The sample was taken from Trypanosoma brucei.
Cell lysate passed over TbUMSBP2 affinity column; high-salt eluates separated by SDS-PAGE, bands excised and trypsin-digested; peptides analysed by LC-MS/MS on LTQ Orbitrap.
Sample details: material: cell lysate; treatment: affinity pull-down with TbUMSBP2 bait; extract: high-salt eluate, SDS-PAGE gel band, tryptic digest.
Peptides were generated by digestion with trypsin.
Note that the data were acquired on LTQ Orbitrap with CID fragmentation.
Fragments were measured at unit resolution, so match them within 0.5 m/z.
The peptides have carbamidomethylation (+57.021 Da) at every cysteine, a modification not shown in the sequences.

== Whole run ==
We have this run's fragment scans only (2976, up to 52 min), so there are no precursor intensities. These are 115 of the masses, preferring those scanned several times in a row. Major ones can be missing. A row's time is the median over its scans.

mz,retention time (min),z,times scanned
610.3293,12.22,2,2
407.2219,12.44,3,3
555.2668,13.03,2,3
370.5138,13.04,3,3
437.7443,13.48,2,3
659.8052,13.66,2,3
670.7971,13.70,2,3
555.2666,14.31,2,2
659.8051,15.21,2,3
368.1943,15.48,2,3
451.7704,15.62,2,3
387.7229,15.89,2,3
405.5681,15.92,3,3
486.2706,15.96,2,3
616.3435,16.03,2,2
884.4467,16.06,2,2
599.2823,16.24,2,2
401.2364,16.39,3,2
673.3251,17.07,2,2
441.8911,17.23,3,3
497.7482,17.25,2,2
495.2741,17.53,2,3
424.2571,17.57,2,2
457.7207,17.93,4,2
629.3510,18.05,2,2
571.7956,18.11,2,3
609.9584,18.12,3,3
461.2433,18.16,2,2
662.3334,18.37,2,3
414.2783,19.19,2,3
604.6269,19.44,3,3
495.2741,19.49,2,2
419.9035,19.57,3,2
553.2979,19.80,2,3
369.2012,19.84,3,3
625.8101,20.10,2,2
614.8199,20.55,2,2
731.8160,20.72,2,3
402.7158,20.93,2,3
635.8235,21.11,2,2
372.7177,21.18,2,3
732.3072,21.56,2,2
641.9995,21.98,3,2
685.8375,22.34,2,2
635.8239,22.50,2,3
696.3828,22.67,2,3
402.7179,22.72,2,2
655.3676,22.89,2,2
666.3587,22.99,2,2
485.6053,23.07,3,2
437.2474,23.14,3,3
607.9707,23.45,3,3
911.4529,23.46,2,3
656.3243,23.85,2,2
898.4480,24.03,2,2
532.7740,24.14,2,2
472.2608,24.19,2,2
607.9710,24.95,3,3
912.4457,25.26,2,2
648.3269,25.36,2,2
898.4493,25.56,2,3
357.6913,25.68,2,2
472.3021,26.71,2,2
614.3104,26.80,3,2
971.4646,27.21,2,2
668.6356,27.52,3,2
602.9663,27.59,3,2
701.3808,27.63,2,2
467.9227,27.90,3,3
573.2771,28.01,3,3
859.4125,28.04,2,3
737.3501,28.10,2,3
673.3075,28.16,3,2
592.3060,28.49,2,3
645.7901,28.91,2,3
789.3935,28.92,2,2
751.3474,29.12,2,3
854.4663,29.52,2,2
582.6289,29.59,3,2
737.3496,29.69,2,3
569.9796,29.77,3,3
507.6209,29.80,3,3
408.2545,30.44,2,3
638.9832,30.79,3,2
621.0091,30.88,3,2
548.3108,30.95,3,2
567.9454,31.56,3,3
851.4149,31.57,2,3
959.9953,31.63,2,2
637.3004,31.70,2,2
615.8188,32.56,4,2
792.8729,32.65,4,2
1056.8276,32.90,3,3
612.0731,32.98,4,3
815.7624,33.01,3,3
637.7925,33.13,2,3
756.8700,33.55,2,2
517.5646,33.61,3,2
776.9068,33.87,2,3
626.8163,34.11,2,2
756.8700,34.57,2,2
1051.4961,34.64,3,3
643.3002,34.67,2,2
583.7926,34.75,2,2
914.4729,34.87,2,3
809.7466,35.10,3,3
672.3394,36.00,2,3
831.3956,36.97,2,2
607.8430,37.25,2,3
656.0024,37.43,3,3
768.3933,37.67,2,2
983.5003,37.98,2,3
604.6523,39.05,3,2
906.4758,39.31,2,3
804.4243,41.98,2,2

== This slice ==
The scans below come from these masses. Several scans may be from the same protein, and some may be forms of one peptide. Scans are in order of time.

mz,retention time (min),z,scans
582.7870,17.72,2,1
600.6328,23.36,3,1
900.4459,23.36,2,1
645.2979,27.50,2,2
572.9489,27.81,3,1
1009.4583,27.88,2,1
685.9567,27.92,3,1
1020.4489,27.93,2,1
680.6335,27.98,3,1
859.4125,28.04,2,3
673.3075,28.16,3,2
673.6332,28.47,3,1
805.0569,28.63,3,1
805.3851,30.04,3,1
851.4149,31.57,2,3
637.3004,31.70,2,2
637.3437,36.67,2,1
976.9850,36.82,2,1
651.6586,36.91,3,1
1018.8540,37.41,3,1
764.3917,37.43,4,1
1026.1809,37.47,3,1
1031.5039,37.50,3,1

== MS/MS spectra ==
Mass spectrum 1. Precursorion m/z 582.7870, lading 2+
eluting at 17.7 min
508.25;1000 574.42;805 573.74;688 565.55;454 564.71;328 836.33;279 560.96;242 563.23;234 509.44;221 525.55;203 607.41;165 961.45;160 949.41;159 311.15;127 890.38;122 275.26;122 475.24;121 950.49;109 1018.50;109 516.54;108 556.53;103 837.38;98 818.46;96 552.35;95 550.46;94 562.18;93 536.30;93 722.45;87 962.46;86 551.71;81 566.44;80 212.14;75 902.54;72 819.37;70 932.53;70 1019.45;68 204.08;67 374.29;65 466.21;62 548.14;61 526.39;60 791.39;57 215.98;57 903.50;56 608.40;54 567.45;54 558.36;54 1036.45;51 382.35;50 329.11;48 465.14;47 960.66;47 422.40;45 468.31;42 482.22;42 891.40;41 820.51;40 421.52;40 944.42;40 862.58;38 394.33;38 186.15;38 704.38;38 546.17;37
Best hit: no confident match

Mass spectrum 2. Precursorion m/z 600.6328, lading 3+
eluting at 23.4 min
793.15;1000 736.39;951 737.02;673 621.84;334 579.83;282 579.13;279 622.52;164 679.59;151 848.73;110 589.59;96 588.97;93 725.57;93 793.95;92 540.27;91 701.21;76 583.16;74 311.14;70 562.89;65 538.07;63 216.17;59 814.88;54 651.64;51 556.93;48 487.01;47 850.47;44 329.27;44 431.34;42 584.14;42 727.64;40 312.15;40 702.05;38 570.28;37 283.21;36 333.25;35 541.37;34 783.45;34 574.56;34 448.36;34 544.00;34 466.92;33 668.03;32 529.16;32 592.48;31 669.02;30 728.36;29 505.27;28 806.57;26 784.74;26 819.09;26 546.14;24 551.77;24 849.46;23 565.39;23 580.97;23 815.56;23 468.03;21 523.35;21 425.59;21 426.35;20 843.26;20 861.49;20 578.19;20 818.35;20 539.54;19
Best hit: NTINDPNVAGKLDDADK (99%)
Annotation:
* 793.15 = y15^2
* 736.39 = y14^2
* 621.84 = y12^2
* 679.59 = y13^2
* 725.57 = b14-18^2
* 540.27 = b5-18
* 216.17 = b2
* 329.27 = b3
* 333.25 = y3
* 541.37 = b5-18 13C
* 466.92 = y9^2
* 861.49 = y8

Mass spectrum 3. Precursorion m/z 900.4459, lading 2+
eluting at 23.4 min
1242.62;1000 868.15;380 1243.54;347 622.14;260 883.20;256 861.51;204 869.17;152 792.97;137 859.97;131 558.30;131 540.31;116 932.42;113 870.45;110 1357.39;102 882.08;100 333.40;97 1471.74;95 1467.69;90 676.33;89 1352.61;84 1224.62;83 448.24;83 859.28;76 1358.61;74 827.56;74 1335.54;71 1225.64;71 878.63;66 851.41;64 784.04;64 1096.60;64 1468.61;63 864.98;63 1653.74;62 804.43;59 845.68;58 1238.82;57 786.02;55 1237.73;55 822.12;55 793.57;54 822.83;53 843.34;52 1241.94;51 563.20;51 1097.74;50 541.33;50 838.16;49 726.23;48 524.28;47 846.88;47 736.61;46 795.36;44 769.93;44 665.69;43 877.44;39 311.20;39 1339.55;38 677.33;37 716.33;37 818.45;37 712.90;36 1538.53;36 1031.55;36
Same neutral mass as scan 2, at another charge and at about the same time. The peaks in common include scan 2's y8, y12^2 and y15^2.
Best hit: NTINDPNVAGKLDDADK (99%)
Annotation:
* 1242.62 = y12
* 1243.54 = y12 13C
* 622.14 = y12^2
* 861.51 = y8
* 792.97 = y15^2
* 558.30 = b5
* 540.31 = b5-18
* 932.42 = y9
* 1471.74 = y14
* 1467.69 = b14
* 676.33 = y6
* 1352.61 = b13
* 1224.62 = y12-18
* 448.24 = y4
* 851.41 = b8-17
* 1096.60 = a11
* 1468.61 = b14 13C
* 1653.74 = b16
* 804.43 = y7
* 1237.73 = b12
* 563.20 = y5
* 769.93 = b15^2
* 311.20 = b3-18
* 1339.55 = y13-18
* 677.33 = y6 13C
* 1031.55 = y10

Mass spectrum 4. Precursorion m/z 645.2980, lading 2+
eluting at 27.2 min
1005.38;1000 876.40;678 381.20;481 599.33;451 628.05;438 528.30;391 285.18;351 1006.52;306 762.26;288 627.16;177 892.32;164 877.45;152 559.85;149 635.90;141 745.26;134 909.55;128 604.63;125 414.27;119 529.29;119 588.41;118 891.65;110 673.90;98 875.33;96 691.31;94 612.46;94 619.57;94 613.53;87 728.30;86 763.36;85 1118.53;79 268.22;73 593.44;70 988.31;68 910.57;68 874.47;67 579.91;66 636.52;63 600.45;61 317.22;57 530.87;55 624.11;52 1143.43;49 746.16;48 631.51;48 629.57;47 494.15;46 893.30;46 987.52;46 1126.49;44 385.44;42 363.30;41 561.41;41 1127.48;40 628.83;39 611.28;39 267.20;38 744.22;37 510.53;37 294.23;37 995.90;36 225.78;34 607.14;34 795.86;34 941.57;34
Best hit: NGLENYAFSM(ox)K (99%)
Annotation:
* 1005.38 = y8
* 876.40 = y7
* 381.20 = y3
* 599.33 = y5
* 528.30 = y4 or b5
* 285.18 = b3
* 1006.52 = y8 13C
* 762.26 = y6 or b7
* 892.32 = b8-17
* 877.45 = y7 13C
* 559.85 = y9^2
* 745.26 = b7-17 or y6-17
* 909.55 = b8
* 414.27 = b4
* 588.41 = y10^2
* 691.31 = b6
* 1118.53 = y9
* 268.22 = b3-17
* 910.57 = b8 13C
* 600.45 = y5 13C
* 1143.43 = b10
* 893.30 = b8-17 13C
* 987.52 = y8-18
* 1126.49 = b10-17
* 267.20 = b3-18
* 294.23 = y2

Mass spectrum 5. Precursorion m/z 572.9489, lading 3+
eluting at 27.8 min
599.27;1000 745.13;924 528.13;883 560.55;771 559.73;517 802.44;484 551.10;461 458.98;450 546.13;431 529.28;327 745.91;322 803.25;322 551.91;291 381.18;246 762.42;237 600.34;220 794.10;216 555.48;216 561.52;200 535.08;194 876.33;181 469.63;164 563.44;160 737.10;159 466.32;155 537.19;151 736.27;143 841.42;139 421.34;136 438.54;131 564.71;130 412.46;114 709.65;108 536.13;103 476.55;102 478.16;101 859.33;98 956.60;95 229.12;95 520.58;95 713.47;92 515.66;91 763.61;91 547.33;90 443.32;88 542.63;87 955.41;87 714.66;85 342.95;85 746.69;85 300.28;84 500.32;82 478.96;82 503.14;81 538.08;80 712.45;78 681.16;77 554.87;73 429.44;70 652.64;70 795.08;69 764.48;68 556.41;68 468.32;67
Compared with scan 4, the neutral mass is about 427.24 Da heavier. Shared peaks include scan 4's y3 and y7. Shifted by that mass, divided by the ion's charge: scan 4's b4 to 841.42 (b8 here), y10^2 to 802.44 (y14^2 here).
Best hit: IDAKNGLENYAFSM(ox)K (99%)
Annotation:
* 599.27 = y5 or b6
* 745.13 = y13^2
* 528.13 = y4
* 559.73 = y9^2 or b10^2
* 802.44 = y14^2
* 529.28 = y4 13C
* 381.18 = y3
* 762.42 = y6
* 876.33 = y7
* 841.42 = b8
* 421.34 = b8^2
* 709.65 = y12^2
* 478.16 = b9^2
* 859.33 = y7-17
* 229.12 = b2
* 763.61 = y6 13C
* 955.41 = b9
* 300.28 = b6^2 or y5^2
* 503.14 = y8^2

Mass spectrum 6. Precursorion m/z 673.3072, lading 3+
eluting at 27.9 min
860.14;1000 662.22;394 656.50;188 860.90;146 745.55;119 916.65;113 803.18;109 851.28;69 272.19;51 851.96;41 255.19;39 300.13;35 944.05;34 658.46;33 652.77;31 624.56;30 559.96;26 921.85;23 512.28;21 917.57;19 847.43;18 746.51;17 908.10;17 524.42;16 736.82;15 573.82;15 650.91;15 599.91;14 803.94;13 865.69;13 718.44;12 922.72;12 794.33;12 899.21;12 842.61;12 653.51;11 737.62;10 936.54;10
Best hit: WLNDNQEASLEEYNHR (99%)
Annotation:
* 860.14 = y14^2
* 745.55 = y12^2
* 916.65 = y15^2
* 803.18 = y13^2
* 272.19 = a2
* 300.13 = b2
* 624.56 = y10^2
* 559.96 = y9^2
* 512.28 = b4-17

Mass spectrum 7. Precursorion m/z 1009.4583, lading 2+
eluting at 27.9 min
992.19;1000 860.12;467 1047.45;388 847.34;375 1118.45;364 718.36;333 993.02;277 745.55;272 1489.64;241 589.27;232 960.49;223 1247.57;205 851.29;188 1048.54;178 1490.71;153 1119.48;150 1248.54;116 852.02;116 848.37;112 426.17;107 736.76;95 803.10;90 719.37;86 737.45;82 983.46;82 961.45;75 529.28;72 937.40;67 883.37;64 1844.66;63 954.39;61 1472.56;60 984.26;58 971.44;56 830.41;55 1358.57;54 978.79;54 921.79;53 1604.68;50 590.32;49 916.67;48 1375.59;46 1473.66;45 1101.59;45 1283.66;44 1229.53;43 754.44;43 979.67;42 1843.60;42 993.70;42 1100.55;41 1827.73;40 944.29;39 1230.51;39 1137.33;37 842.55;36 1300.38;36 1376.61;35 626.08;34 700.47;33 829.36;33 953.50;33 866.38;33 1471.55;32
The same neutral mass as scan 6, in a different charge state and at about the same time. Shared peaks include that scan's y12^2, y13^2 and y14^2.
Best hit: WLNDNQEASLEEYNHR (99%)
Annotation:
* 860.12 = y14^2
* 1047.45 = y8
* 847.34 = y6
* 1118.45 = y9
* 718.36 = y5
* 745.55 = y12^2
* 1489.64 = y12
* 589.27 = y4
* 960.49 = y7
* 1247.57 = y10
* 851.29 = y14-18^2 or y14-17^2
* 1048.54 = y8 13C
* 1490.71 = y12 13C
* 1119.48 = y9 13C
* 1248.54 = y10 13C
* 848.37 = y6 13C
* 426.17 = y3
* 736.76 = y12-18^2 or y12-17^2
* 803.10 = y13^2
* 719.37 = y5 13C
* 961.45 = y7 13C
* 529.28 = b4
* 883.37 = b7-17
* 954.39 = b8-17
* 1472.56 = y12-17
* 971.44 = b8
* 830.41 = y6-17
* 1358.57 = y11-17
* 1604.68 = y13
* 590.32 = y4 13C
* 1375.59 = y11
* 1473.66 = y12-17 13C
* 1101.59 = y9-17
* 1283.66 = b11-17
* 1229.53 = y10-18
* 754.44 = b6-17
* 1100.55 = y9-18
* 1376.61 = y11 13C
* 829.36 = y6-18
* 953.50 = b8-18
* 1471.55 = y12-18

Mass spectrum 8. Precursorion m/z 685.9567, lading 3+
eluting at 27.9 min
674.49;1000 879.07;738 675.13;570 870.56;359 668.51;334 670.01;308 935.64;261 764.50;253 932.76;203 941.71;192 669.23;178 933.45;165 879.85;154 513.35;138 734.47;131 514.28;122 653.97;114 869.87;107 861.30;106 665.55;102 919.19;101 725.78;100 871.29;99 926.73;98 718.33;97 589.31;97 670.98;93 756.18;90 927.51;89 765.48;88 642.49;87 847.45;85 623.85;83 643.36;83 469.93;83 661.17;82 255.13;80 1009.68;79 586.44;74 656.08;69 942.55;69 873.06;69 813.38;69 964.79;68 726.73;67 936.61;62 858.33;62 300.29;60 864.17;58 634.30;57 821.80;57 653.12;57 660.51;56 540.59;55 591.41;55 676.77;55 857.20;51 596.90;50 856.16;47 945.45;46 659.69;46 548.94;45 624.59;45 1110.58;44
Best hit: not identified

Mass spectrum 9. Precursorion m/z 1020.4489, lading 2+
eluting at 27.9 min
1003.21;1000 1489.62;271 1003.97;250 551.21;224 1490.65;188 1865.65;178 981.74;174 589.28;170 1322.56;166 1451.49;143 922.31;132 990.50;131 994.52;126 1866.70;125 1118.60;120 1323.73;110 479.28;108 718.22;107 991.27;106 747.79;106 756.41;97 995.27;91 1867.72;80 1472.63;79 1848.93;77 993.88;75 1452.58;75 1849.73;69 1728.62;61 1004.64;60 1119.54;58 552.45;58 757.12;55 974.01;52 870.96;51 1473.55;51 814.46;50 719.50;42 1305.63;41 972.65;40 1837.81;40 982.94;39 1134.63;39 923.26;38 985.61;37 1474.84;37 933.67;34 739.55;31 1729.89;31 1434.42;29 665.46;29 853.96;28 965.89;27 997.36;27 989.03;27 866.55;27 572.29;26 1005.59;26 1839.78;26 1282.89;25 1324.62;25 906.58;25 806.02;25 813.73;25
Against scan 7, this peptide measures about 21.98 Da heavier. Shared peaks include scan 7's y4, y5, y9 and y12. Moved by the same mass, divided by the ion's charge: that scan's b4 to 551.21, y13^2 to 813.73, y14^2 to 870.96.
Best hit: WLNDNQEASLEEYNHR with a sodium ion in place of a proton (+21.982 Da) (unlocalised) (90%)
Annotation:
* 1489.62 = y12
* 551.21 = b4
* 1490.65 = y12 13C
* 1865.65 = b15
* 589.28 = y4
* 1322.56 = b11
* 1451.49 = b12
* 922.31 = b7
* 1866.70 = b15 13C
* 1118.60 = y9
* 1323.73 = b11 13C
* 718.22 = y5
* 1472.63 = y12-17
* 1452.58 = b12 13C
* 1728.62 = b14
* 1119.54 = y9 13C
* 870.96 = y14^2
* 1473.55 = y12-17 13C
* 1305.63 = b11-17
* 1837.81 = a15
* 923.26 = b7 13C
* 572.29 = y4-17
* 813.73 = y13^2

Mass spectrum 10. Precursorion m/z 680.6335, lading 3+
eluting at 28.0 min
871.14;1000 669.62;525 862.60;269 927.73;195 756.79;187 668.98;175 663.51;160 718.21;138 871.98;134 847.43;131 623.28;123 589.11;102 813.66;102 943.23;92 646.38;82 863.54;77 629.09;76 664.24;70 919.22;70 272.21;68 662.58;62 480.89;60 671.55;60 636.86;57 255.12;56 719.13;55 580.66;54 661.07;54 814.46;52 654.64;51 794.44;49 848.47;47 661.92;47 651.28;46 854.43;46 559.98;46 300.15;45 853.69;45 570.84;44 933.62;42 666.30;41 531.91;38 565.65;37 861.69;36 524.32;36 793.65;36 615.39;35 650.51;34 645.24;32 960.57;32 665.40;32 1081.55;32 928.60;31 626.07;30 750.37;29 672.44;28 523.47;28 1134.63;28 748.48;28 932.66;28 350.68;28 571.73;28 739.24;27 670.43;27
The same neutral mass as scan 9, at another charge and at about the same time. The peaks in common include that scan's y4, y5, y13^2 and y14^2.
Best hit: WLNDNQEASLEEYNHR, carrying a sodium ion in place of a proton (+21.982 Da) at an undetermined site (90%)
Annotation:
* 871.14 = y14^2
* 927.73 = y15^2
* 718.21 = y5
* 847.43 = y6
* 589.11 = y4
* 813.66 = y13^2
* 943.23 = y7-17
* 719.13 = y5 13C
* 848.47 = y6 13C
* 300.15 = b2
* 524.32 = y8^2

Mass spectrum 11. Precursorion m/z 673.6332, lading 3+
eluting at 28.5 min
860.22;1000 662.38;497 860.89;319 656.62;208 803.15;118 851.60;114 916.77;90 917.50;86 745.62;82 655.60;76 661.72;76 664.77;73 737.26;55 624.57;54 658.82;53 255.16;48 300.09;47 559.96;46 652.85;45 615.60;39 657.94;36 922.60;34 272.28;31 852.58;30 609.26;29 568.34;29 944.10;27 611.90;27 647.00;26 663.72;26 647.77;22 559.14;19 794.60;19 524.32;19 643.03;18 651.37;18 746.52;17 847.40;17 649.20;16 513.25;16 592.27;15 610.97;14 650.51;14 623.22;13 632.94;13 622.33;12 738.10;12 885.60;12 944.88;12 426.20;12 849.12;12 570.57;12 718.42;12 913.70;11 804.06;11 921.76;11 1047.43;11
Relative to scan 7, the neutral mass is about 0.98 Da heavier. Shared peaks include scan 7's y12^2, y13^2 and y14^2.
Best hit: WLN(deam)DNQEASLEEYNHR (60%); alternatively WLNDN(deam)QEASLEEYNHR (20%); alternatively WLNDNQ(deam)EASLEEYNHR (15%)
Localization is not certain.
Annotation (first sequence):
* 860.22 = y14^2
* 803.15 = y13^2
* 851.60 = y14-18^2
* 916.77 = y15^2
* 745.62 = y12^2
* 624.57 = y10^2
* 300.09 = b2
* 559.96 = y9^2
* 272.28 = a2
* 611.90 = y15^3

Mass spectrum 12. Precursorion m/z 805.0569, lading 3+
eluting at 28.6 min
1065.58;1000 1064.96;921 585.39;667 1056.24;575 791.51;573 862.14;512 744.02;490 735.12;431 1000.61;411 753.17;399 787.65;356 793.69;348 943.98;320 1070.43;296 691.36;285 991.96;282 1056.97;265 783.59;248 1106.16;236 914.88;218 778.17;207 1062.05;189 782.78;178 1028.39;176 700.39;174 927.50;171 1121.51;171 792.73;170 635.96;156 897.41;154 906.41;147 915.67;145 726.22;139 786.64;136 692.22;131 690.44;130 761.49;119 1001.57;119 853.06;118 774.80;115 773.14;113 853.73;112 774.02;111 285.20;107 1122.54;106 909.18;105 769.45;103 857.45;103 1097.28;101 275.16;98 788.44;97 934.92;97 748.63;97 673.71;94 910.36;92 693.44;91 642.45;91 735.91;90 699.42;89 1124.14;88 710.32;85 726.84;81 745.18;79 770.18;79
Relative to scan 4, this peptide measures about 1123.57 Da heavier. The peaks in common include scan 4's b3 and b6. Moved by the same mass, divided by the ion's charge: scan 4's y9^2 to 1121.51 (y20^2 here).
Best hit: NGLENYAFSM(ox)KNTINDPNVAGK (99%)
Annotation:
* 1064.96 = y19^2
* 585.39 = y6
* 791.51 = b14-18^2
* 862.14 = y16^2
* 744.02 = b13^2
* 735.12 = b13-18^2
* 1000.61 = y18^2
* 753.17 = y14^2
* 691.36 = b6
* 914.88 = b16^2
* 1028.39 = y10
* 700.39 = y7
* 927.50 = y9
* 1121.51 = y20^2
* 635.96 = y12^2
* 692.22 = b6 13C
* 285.20 = b3
* 857.45 = b15^2
* 275.16 = y3

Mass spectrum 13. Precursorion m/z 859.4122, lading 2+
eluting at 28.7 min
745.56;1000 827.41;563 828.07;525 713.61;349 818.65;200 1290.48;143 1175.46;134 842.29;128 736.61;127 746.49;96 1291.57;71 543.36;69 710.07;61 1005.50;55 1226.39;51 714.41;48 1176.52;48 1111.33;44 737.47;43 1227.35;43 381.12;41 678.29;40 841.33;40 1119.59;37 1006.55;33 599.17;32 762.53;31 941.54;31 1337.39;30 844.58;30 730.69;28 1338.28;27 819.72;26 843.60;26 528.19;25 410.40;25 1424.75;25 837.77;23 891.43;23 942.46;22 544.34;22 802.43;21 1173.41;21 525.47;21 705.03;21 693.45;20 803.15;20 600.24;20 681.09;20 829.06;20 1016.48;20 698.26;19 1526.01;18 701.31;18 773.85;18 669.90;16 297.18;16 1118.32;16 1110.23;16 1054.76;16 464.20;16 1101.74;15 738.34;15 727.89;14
Relative to scan 5, this peptide measures about 0.98 Da heavier. Shared peaks include scan 5's y3, y4, y6, y12^2 and y13^2.
Best hit: IDAKN(deam)GLENYAFSM(ox)K (99%)
Annotation:
* 745.56 = y13^2
* 713.61 = b7
* 1290.48 = y11
* 1175.46 = y10
* 842.29 = b8
* 736.61 = y13-18^2
* 1291.57 = y11 13C
* 543.36 = b5
* 710.07 = y12^2
* 1005.50 = y8
* 714.41 = b7 13C
* 1176.52 = y10 13C
* 381.12 = y3
* 1119.59 = b10
* 1006.55 = y8 13C
* 599.17 = y5
* 762.53 = y6
* 528.19 = y4
* 410.40 = b4-18
* 1424.75 = b13
* 544.34 = b5 13C
* 1173.41 = b11-17
* 803.15 = y14^2

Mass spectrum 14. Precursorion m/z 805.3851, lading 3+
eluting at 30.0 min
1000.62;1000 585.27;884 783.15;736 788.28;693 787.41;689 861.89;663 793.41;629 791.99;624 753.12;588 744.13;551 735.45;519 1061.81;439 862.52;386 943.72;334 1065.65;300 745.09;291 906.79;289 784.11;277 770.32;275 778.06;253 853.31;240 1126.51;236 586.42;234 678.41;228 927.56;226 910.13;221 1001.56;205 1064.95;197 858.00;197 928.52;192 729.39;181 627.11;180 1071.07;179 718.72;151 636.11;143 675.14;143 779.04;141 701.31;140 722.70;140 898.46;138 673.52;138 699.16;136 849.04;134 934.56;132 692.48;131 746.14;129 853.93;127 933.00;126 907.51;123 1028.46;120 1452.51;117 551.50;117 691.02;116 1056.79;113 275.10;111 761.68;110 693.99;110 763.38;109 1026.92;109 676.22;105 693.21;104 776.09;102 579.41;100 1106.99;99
Against scan 12, the neutral mass is about 0.98 Da heavier. Recurring here: that scan's y6, y9, y10, y12^2, y14^2, y16^2, y18^2 and y19^2.
Best hit: N(deam)GLENYAFSM(ox)KNTINDPNVAGK (95%)
Annotation:
* 1000.62 = y18^2
* 585.27 = y6
* 861.89 = y16^2
* 791.99 = b14-18^2
* 753.12 = y14^2
* 744.13 = b13^2 or y14-18^2
* 943.72 = y17^2
* 586.42 = y6 13C
* 927.56 = y9
* 1064.95 = y19^2
* 858.00 = b15^2
* 636.11 = y12^2
* 849.04 = b15-18^2
* 934.56 = y17-18^2
* 692.48 = b6
* 1028.46 = y10
* 551.50 = y15^3
* 275.10 = y3
* 693.99 = b12^2
* 763.38 = b7

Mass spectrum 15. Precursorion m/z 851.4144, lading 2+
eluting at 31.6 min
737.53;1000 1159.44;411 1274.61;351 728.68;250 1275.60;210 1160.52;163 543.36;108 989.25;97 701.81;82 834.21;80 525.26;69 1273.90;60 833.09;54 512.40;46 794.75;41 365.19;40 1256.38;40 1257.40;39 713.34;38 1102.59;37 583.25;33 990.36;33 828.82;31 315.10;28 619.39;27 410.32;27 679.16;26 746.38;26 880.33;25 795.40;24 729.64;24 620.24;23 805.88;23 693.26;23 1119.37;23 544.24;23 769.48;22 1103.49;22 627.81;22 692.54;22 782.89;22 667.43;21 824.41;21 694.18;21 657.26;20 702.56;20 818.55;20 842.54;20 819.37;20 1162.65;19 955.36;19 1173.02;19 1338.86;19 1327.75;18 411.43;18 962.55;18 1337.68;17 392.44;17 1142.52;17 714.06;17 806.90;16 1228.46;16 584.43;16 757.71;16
Relative to scan 13, the neutral mass is about 16.00 Da lighter. The peaks in common include scan 13's b5, b7 and b10. Moved by the same mass: scan 13's y3 to 365.19, y4 to 512.40, y6 to 746.38, y8 to 989.25, y10 to 1159.44.
Best hit: IDAKN(deam)GLENYAFSMK (98%)
Annotation:
* 737.53 = y13^2
* 1159.44 = y10
* 1274.61 = y11
* 728.68 = y13-18^2
* 1275.60 = y11 13C
* 1160.52 = y10 13C
* 543.36 = b5
* 989.25 = y8
* 701.81 = y12^2
* 525.26 = b5-18
* 512.40 = y4
* 365.19 = y3
* 713.34 = b7
* 990.36 = y8 13C
* 410.32 = b4-18
* 746.38 = y6
* 1119.37 = b10
* 544.24 = b5 13C
* 824.41 = b8-18
* 1337.68 = b12

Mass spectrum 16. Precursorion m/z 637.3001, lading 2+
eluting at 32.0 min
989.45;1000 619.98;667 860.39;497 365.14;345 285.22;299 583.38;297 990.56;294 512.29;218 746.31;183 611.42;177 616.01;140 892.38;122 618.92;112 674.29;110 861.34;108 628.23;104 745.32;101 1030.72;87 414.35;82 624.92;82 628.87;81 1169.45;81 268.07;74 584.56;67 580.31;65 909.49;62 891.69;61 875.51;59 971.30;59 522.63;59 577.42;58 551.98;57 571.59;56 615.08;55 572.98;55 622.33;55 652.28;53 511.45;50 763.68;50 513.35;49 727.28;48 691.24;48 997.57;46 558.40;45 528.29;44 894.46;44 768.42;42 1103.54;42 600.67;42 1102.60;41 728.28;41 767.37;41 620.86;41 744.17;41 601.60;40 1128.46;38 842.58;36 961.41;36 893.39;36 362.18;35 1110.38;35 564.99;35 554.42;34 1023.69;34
Relative to scan 4, the neutral mass is about 16.00 Da lighter. Shared peaks include scan 4's b3, b4, b6 and b8. Moved by the same mass: that scan's y3 to 365.14, y5 to 583.38, y7 to 860.39, y8 to 989.45, y9 to 1102.60.
Best hit: NGLENYAFSMK (99%)
Annotation:
* 989.45 = y8
* 860.39 = y7
* 365.14 = y3
* 285.22 = b3
* 583.38 = y5
* 990.56 = y8 13C
* 512.29 = y4
* 746.31 = y6
* 892.38 = b8-17
* 674.29 = b6-17
* 861.34 = y7 13C
* 628.23 = precursor-18^2
* 745.32 = b7-17
* 414.35 = b4
* 268.07 = b3-17
* 584.56 = y5 13C
* 580.31 = y10^2
* 909.49 = b8
* 551.98 = y9^2
* 513.35 = y4 13C
* 691.24 = b6
* 528.29 = b5
* 1102.60 = y9
* 893.39 = b8-17 13C
* 1110.38 = b10-17

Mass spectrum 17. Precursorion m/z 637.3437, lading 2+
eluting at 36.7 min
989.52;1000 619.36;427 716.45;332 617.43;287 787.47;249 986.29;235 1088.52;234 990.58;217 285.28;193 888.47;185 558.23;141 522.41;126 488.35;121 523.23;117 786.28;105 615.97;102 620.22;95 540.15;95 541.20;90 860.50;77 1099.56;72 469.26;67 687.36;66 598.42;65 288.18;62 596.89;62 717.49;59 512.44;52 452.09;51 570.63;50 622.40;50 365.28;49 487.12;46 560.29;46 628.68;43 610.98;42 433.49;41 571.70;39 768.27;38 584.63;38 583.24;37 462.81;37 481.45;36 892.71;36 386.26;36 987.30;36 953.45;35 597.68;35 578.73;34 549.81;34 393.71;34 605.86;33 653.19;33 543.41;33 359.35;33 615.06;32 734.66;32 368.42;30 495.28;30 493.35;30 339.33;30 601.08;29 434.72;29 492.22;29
Best hit: NAVTTAVEEALR (99%)
Annotation:
* 989.52 = y9
* 716.45 = y6
* 617.43 = y5
* 787.47 = y7
* 986.29 = b10
* 1088.52 = y10
* 990.58 = y9 13C
* 285.28 = b3
* 888.47 = y8
* 558.23 = b6
* 488.35 = y4
* 786.28 = b8
* 540.15 = b6-18
* 1099.56 = b11
* 469.26 = b5-18
* 288.18 = y2
* 717.49 = y6 13C
* 487.12 = b5
* 386.26 = b4
* 987.30 = b10 13C
* 359.35 = y3

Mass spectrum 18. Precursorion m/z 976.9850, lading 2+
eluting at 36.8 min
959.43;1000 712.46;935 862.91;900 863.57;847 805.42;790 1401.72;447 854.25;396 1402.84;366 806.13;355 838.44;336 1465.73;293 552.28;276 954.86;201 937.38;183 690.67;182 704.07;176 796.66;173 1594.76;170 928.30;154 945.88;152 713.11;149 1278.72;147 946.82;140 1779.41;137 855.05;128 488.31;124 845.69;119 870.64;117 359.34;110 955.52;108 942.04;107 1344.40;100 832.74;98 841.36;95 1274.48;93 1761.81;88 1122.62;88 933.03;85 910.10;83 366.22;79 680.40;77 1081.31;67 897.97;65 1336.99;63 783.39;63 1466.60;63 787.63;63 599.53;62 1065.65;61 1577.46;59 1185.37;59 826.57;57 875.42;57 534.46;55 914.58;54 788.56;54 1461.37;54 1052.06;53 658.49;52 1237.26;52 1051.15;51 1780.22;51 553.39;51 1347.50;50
Against scan 17, the neutral mass is about 679.28 Da heavier. The peaks in common include that scan's y3, y4 and y7. Moved by the same mass: scan 17's b4 to 1065.65 (b10 here), b8 to 1465.73 (b14 here).
Best hit: LDDADKNAVTTAVEEALR + a sodium ion in place of a proton (+21.982 Da) (site open) (90%)
Annotation:
* 1401.72 = y13
* 1402.84 = y13 13C
* 1465.73 = b14
* 552.28 = b5
* 1594.76 = b15
* 488.31 = y4
* 870.64 = y8-18
* 359.34 = y3
* 1761.81 = b17-17
* 366.22 = b3
* 680.40 = b6
* 1466.60 = b14 13C
* 787.63 = y7
* 599.53 = y5-18
* 1065.65 = b10
* 534.46 = b5-18
* 553.39 = b5 13C

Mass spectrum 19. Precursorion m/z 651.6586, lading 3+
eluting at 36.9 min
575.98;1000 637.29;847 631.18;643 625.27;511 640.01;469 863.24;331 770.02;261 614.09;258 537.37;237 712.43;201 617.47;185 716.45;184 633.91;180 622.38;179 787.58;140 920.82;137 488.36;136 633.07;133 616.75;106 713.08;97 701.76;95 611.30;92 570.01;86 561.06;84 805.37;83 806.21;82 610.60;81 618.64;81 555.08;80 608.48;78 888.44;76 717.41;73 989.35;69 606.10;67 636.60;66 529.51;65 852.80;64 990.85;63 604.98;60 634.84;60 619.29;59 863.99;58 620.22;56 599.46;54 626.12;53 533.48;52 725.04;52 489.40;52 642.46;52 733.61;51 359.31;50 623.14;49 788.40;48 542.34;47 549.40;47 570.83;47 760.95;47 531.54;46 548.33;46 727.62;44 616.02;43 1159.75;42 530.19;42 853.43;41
Same neutral mass as scan 18, in a different charge state and at about the same time. A modification may sit on another residue here, which would move the fragments between the two sites. The peaks in common include that scan's y3, y4 and y7.
Best hit: LDDADKNAVTTAVEEALR and a sodium ion in place of a proton (+21.982 Da), position not fixed by the fragments (90%)
Annotation:
* 575.98 = y16^3
* 637.29 = y12^2
* 863.24 = y16^2
* 770.02 = y14^2
* 614.09 = y17^3
* 537.37 = y15^3
* 617.47 = y5
* 716.45 = y6
* 787.58 = y7
* 920.82 = y17^2
* 488.36 = y4
* 701.76 = y13^2
* 805.37 = y15^2
* 610.60 = b12-18^2
* 618.64 = y5 13C
* 888.44 = y8
* 717.41 = y6 13C
* 599.46 = y5-18
* 533.48 = b10^2
* 489.40 = y4 13C
* 733.61 = b14^2
* 359.31 = y3
* 788.40 = y7 13C
* 1159.75 = y11

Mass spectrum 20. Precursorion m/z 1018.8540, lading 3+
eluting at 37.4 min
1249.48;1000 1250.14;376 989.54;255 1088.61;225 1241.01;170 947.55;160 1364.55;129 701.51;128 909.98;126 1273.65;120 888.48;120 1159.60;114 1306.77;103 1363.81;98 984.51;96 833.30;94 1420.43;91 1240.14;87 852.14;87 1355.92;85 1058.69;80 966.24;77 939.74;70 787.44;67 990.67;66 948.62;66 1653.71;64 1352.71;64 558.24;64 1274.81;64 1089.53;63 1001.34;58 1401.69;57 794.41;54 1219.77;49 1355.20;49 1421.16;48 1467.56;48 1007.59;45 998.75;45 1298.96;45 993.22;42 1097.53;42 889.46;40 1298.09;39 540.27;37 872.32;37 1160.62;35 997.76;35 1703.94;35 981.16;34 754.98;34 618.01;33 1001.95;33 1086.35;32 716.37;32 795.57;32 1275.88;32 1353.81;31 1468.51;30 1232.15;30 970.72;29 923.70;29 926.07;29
Compared with scan 3, the neutral mass is about 1254.66 Da heavier. The peaks in common include scan 3's b5, b13 and b16. Moved by the same mass, divided by the ion's charge: that scan's y12^2 to 1249.48 (y24^2 here), y15^2 to 1420.43 (y27^2 here).
Best hit: NTINDPNVAGKLDDADKNAVTTAVEEALR (99%)
Annotation:
* 1249.48 = y24^2
* 989.54 = y9
* 1088.61 = y10
* 947.55 = y27^3
* 701.51 = y13^2
* 1273.65 = y12
* 888.48 = y8
* 1159.60 = y11
* 1306.77 = y25^2
* 1363.81 = y26^2
* 833.30 = y24^3
* 1420.43 = y27^2
* 1240.14 = y24-18^2
* 852.14 = y16^2
* 1058.69 = y20^2
* 966.24 = y18^2
* 787.44 = y7
* 990.67 = y9 13C
* 1653.71 = b16
* 1352.71 = b13
* 558.24 = b5
* 1274.81 = y12 13C
* 1089.53 = y10 13C
* 1401.69 = y13
* 794.41 = y15^2
* 889.46 = y8 13C
* 540.27 = b5-18
* 1160.62 = y11 13C
* 716.37 = y6
* 1353.81 = b13 13C

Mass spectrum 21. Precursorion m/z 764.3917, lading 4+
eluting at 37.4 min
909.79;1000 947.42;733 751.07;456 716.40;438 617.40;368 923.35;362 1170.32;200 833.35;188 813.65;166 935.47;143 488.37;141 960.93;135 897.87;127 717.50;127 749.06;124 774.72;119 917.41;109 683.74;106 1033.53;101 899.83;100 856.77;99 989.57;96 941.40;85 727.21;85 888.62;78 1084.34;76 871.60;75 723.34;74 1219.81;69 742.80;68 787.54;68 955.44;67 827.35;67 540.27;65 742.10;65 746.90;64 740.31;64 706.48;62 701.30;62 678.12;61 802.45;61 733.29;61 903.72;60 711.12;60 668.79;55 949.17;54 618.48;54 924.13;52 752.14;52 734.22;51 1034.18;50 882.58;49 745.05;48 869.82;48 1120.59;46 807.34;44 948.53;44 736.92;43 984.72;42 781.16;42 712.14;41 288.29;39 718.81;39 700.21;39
The same neutral mass as scan 20, in a different charge state and at about the same time. Recurring here: that scan's y6, y7, y8, y9, y24^3 and y27^3.
Best hit: NTINDPNVAGKLDDADKNAVTTAVEEALR (99%)
Annotation:
* 909.79 = y17^2 or y26^3
* 947.42 = y27^3
* 716.40 = y6
* 617.40 = y5
* 923.35 = b27^3
* 1170.32 = b23^2
* 833.35 = y24^3
* 813.65 = b24^3
* 488.37 = y4
* 960.93 = b28^3
* 717.50 = y6 13C
* 1033.53 = b20^2
* 899.83 = b26^3
* 856.77 = b25^3
* 989.57 = y9
* 888.62 = y8
* 1084.34 = b21^2
* 787.54 = y7
* 540.27 = b5-18
* 618.48 = y5 13C
* 288.29 = y2

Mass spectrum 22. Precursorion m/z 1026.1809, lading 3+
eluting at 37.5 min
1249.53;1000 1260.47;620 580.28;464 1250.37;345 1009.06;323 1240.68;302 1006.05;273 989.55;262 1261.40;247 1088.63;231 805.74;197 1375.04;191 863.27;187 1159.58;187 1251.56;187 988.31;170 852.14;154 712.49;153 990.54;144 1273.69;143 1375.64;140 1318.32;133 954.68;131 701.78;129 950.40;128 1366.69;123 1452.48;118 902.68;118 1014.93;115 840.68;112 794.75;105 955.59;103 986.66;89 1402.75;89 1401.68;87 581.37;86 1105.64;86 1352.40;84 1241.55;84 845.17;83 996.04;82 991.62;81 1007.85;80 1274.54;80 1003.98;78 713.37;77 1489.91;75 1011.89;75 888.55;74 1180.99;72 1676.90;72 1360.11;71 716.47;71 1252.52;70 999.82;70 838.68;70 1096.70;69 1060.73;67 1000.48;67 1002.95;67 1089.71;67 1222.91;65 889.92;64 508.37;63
Best hit: NTINDPNVAGKLDDADKNAVTTAVEEALR + a sodium ion in place of a proton (+21.982 Da) (site open) (40%)
Annotation:
* 1260.47 = y24^2
* 580.28 = y11^2
* 989.55 = y9
* 1088.63 = y10
* 1375.04 = y26^2
* 863.27 = y16^2
* 1159.58 = y11
* 988.31 = y28^3
* 990.54 = y9 13C
* 1273.69 = y12
* 954.68 = y27^3
* 950.40 = b18-18^2
* 902.68 = b17^2
* 840.68 = y24^3
* 794.75 = y15^2
* 1402.75 = y13 13C
* 1401.68 = y13
* 1274.54 = y12 13C
* 1489.91 = b14
* 888.55 = y8
* 1180.99 = b23^2
* 1360.11 = b26^2
* 716.47 = y6
* 838.68 = b16^2
* 1060.73 = y20-18^2
* 1089.71 = y10 13C

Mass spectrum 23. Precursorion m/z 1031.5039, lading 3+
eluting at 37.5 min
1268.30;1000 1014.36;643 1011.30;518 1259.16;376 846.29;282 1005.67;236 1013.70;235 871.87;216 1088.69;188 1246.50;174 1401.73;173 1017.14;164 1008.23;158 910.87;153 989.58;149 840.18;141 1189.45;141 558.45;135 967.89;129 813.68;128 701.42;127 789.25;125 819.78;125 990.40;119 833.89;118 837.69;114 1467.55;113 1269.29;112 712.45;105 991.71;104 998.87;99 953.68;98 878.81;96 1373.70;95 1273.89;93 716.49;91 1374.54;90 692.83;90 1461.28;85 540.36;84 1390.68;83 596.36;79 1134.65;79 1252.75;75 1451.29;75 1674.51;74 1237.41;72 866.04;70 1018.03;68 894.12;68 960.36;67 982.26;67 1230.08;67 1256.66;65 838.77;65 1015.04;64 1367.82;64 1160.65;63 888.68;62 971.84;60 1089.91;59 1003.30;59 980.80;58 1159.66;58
Best hit: NTINDPNVAGKLDDADKNAVTTAVEEALR with a calcium ion in place of two protons (+37.947 Da); the site is not settled (40%)
Annotation:
* 1268.30 = y24^2
* 1259.16 = y24-18^2
* 1088.69 = y10
* 1401.73 = y13
* 910.87 = b17^2
* 989.58 = y9
* 1189.45 = b23^2
* 558.45 = b5
* 813.68 = y23^3
* 701.42 = y13^2
* 789.25 = b15^2
* 990.40 = y9 13C
* 837.69 = b16-18^2
* 1373.70 = b13-17 or y26-18^2
* 1273.89 = y12
* 716.49 = y6
* 540.36 = b5-18
* 1390.68 = b13
* 1256.66 = y12-17
* 1367.82 = b26^2
* 888.68 = y8
* 1003.30 = b19^2
* 1159.66 = y11

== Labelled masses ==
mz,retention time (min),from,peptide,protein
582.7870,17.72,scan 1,unknown,-
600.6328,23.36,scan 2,NTINDPNVAGKLDDADK,Heat shock 70 kDa protein 4 (P11145)
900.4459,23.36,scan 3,NTINDPNVAGKLDDADK,Heat shock 70 kDa protein 4 (P11145)
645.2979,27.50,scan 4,NGLENYAFSM(ox)K,Heat shock 70 kDa protein 4 (P11145)
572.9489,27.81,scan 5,IDAKNGLENYAFSM(ox)K,Heat shock 70 kDa protein 4 (P11145)
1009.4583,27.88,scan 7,WLNDNQEASLEEYNHR,Heat shock 70 kDa protein 4 (P11145)
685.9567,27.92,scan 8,unknown,-
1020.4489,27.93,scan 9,WLNDNQEASLEEYNHR with a sodium ion in place of a proton (+21.982 Da) (unlocalised),Heat shock 70 kDa protein 4 (P11145)
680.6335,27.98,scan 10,"WLNDNQEASLEEYNHR plus a sodium ion in place of a proton (+21.982 Da), site not determined",Heat shock 70 kDa protein 4 (P11145)
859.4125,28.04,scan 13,IDAKN(deam)GLENYAFSM(ox)K,Heat shock 70 kDa protein 4 (P11145)
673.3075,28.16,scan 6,WLNDNQEASLEEYNHR,Heat shock 70 kDa protein 4 (P11145)
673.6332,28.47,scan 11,WLN(deam)DNQEASLEEYNHR (site uncertain),Heat shock 70 kDa protein 4 (P11145)
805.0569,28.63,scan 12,NGLENYAFSM(ox)KNTINDPNVAGK,Heat shock 70 kDa protein 4 (P11145)
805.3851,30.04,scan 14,N(deam)GLENYAFSM(ox)KNTINDPNVAGK,Heat shock 70 kDa protein 4 (P11145)
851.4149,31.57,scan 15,IDAKN(deam)GLENYAFSMK,Heat shock 70 kDa protein 4 (P11145)
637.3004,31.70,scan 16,NGLENYAFSMK,Heat shock 70 kDa protein 4 (P11145)
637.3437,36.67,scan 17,NAVTTAVEEALR,Heat shock 70 kDa protein 4 (P11145)
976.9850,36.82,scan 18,"LDDADKNAVTTAVEEALR plus a sodium ion in place of a proton (+21.982 Da), site not determined",Heat shock 70 kDa protein 4 (P11145)
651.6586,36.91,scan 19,LDDADKNAVTTAVEEALR with a sodium ion in place of a proton (+21.982 Da) (unlocalised),Heat shock 70 kDa protein 4 (P11145)
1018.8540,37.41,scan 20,NTINDPNVAGKLDDADKNAVTTAVEEALR,Heat shock 70 kDa protein 4 (P11145)
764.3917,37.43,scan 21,NTINDPNVAGKLDDADKNAVTTAVEEALR,Heat shock 70 kDa protein 4 (P11145)
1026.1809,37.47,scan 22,NTINDPNVAGKLDDADKNAVTTAVEEALR + a sodium ion in place of a proton (+21.982 Da) (site open) (only a guess),"Heat shock 70 kDa protein 4 (P11145), if the peptide is right"
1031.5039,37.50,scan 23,NTINDPNVAGKLDDADKNAVTTAVEEALR with a calcium ion in place of two protons (+37.947 Da) (unlocalised) (only a guess),"Heat shock 70 kDa protein 4 (P11145), if the peptide is right"

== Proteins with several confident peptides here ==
- Scans 2, 3, 4, 5, 6, 7, 9, 10, 11, 12, 13, 14, 15, 16, 17, 18, 19, 20 and 21: 8 peptides of Heat shock 70 kDa protein 4 (P11145). These scans cover residues 539-598 of its 661 residues. Scans 22 and 23 may belong here too.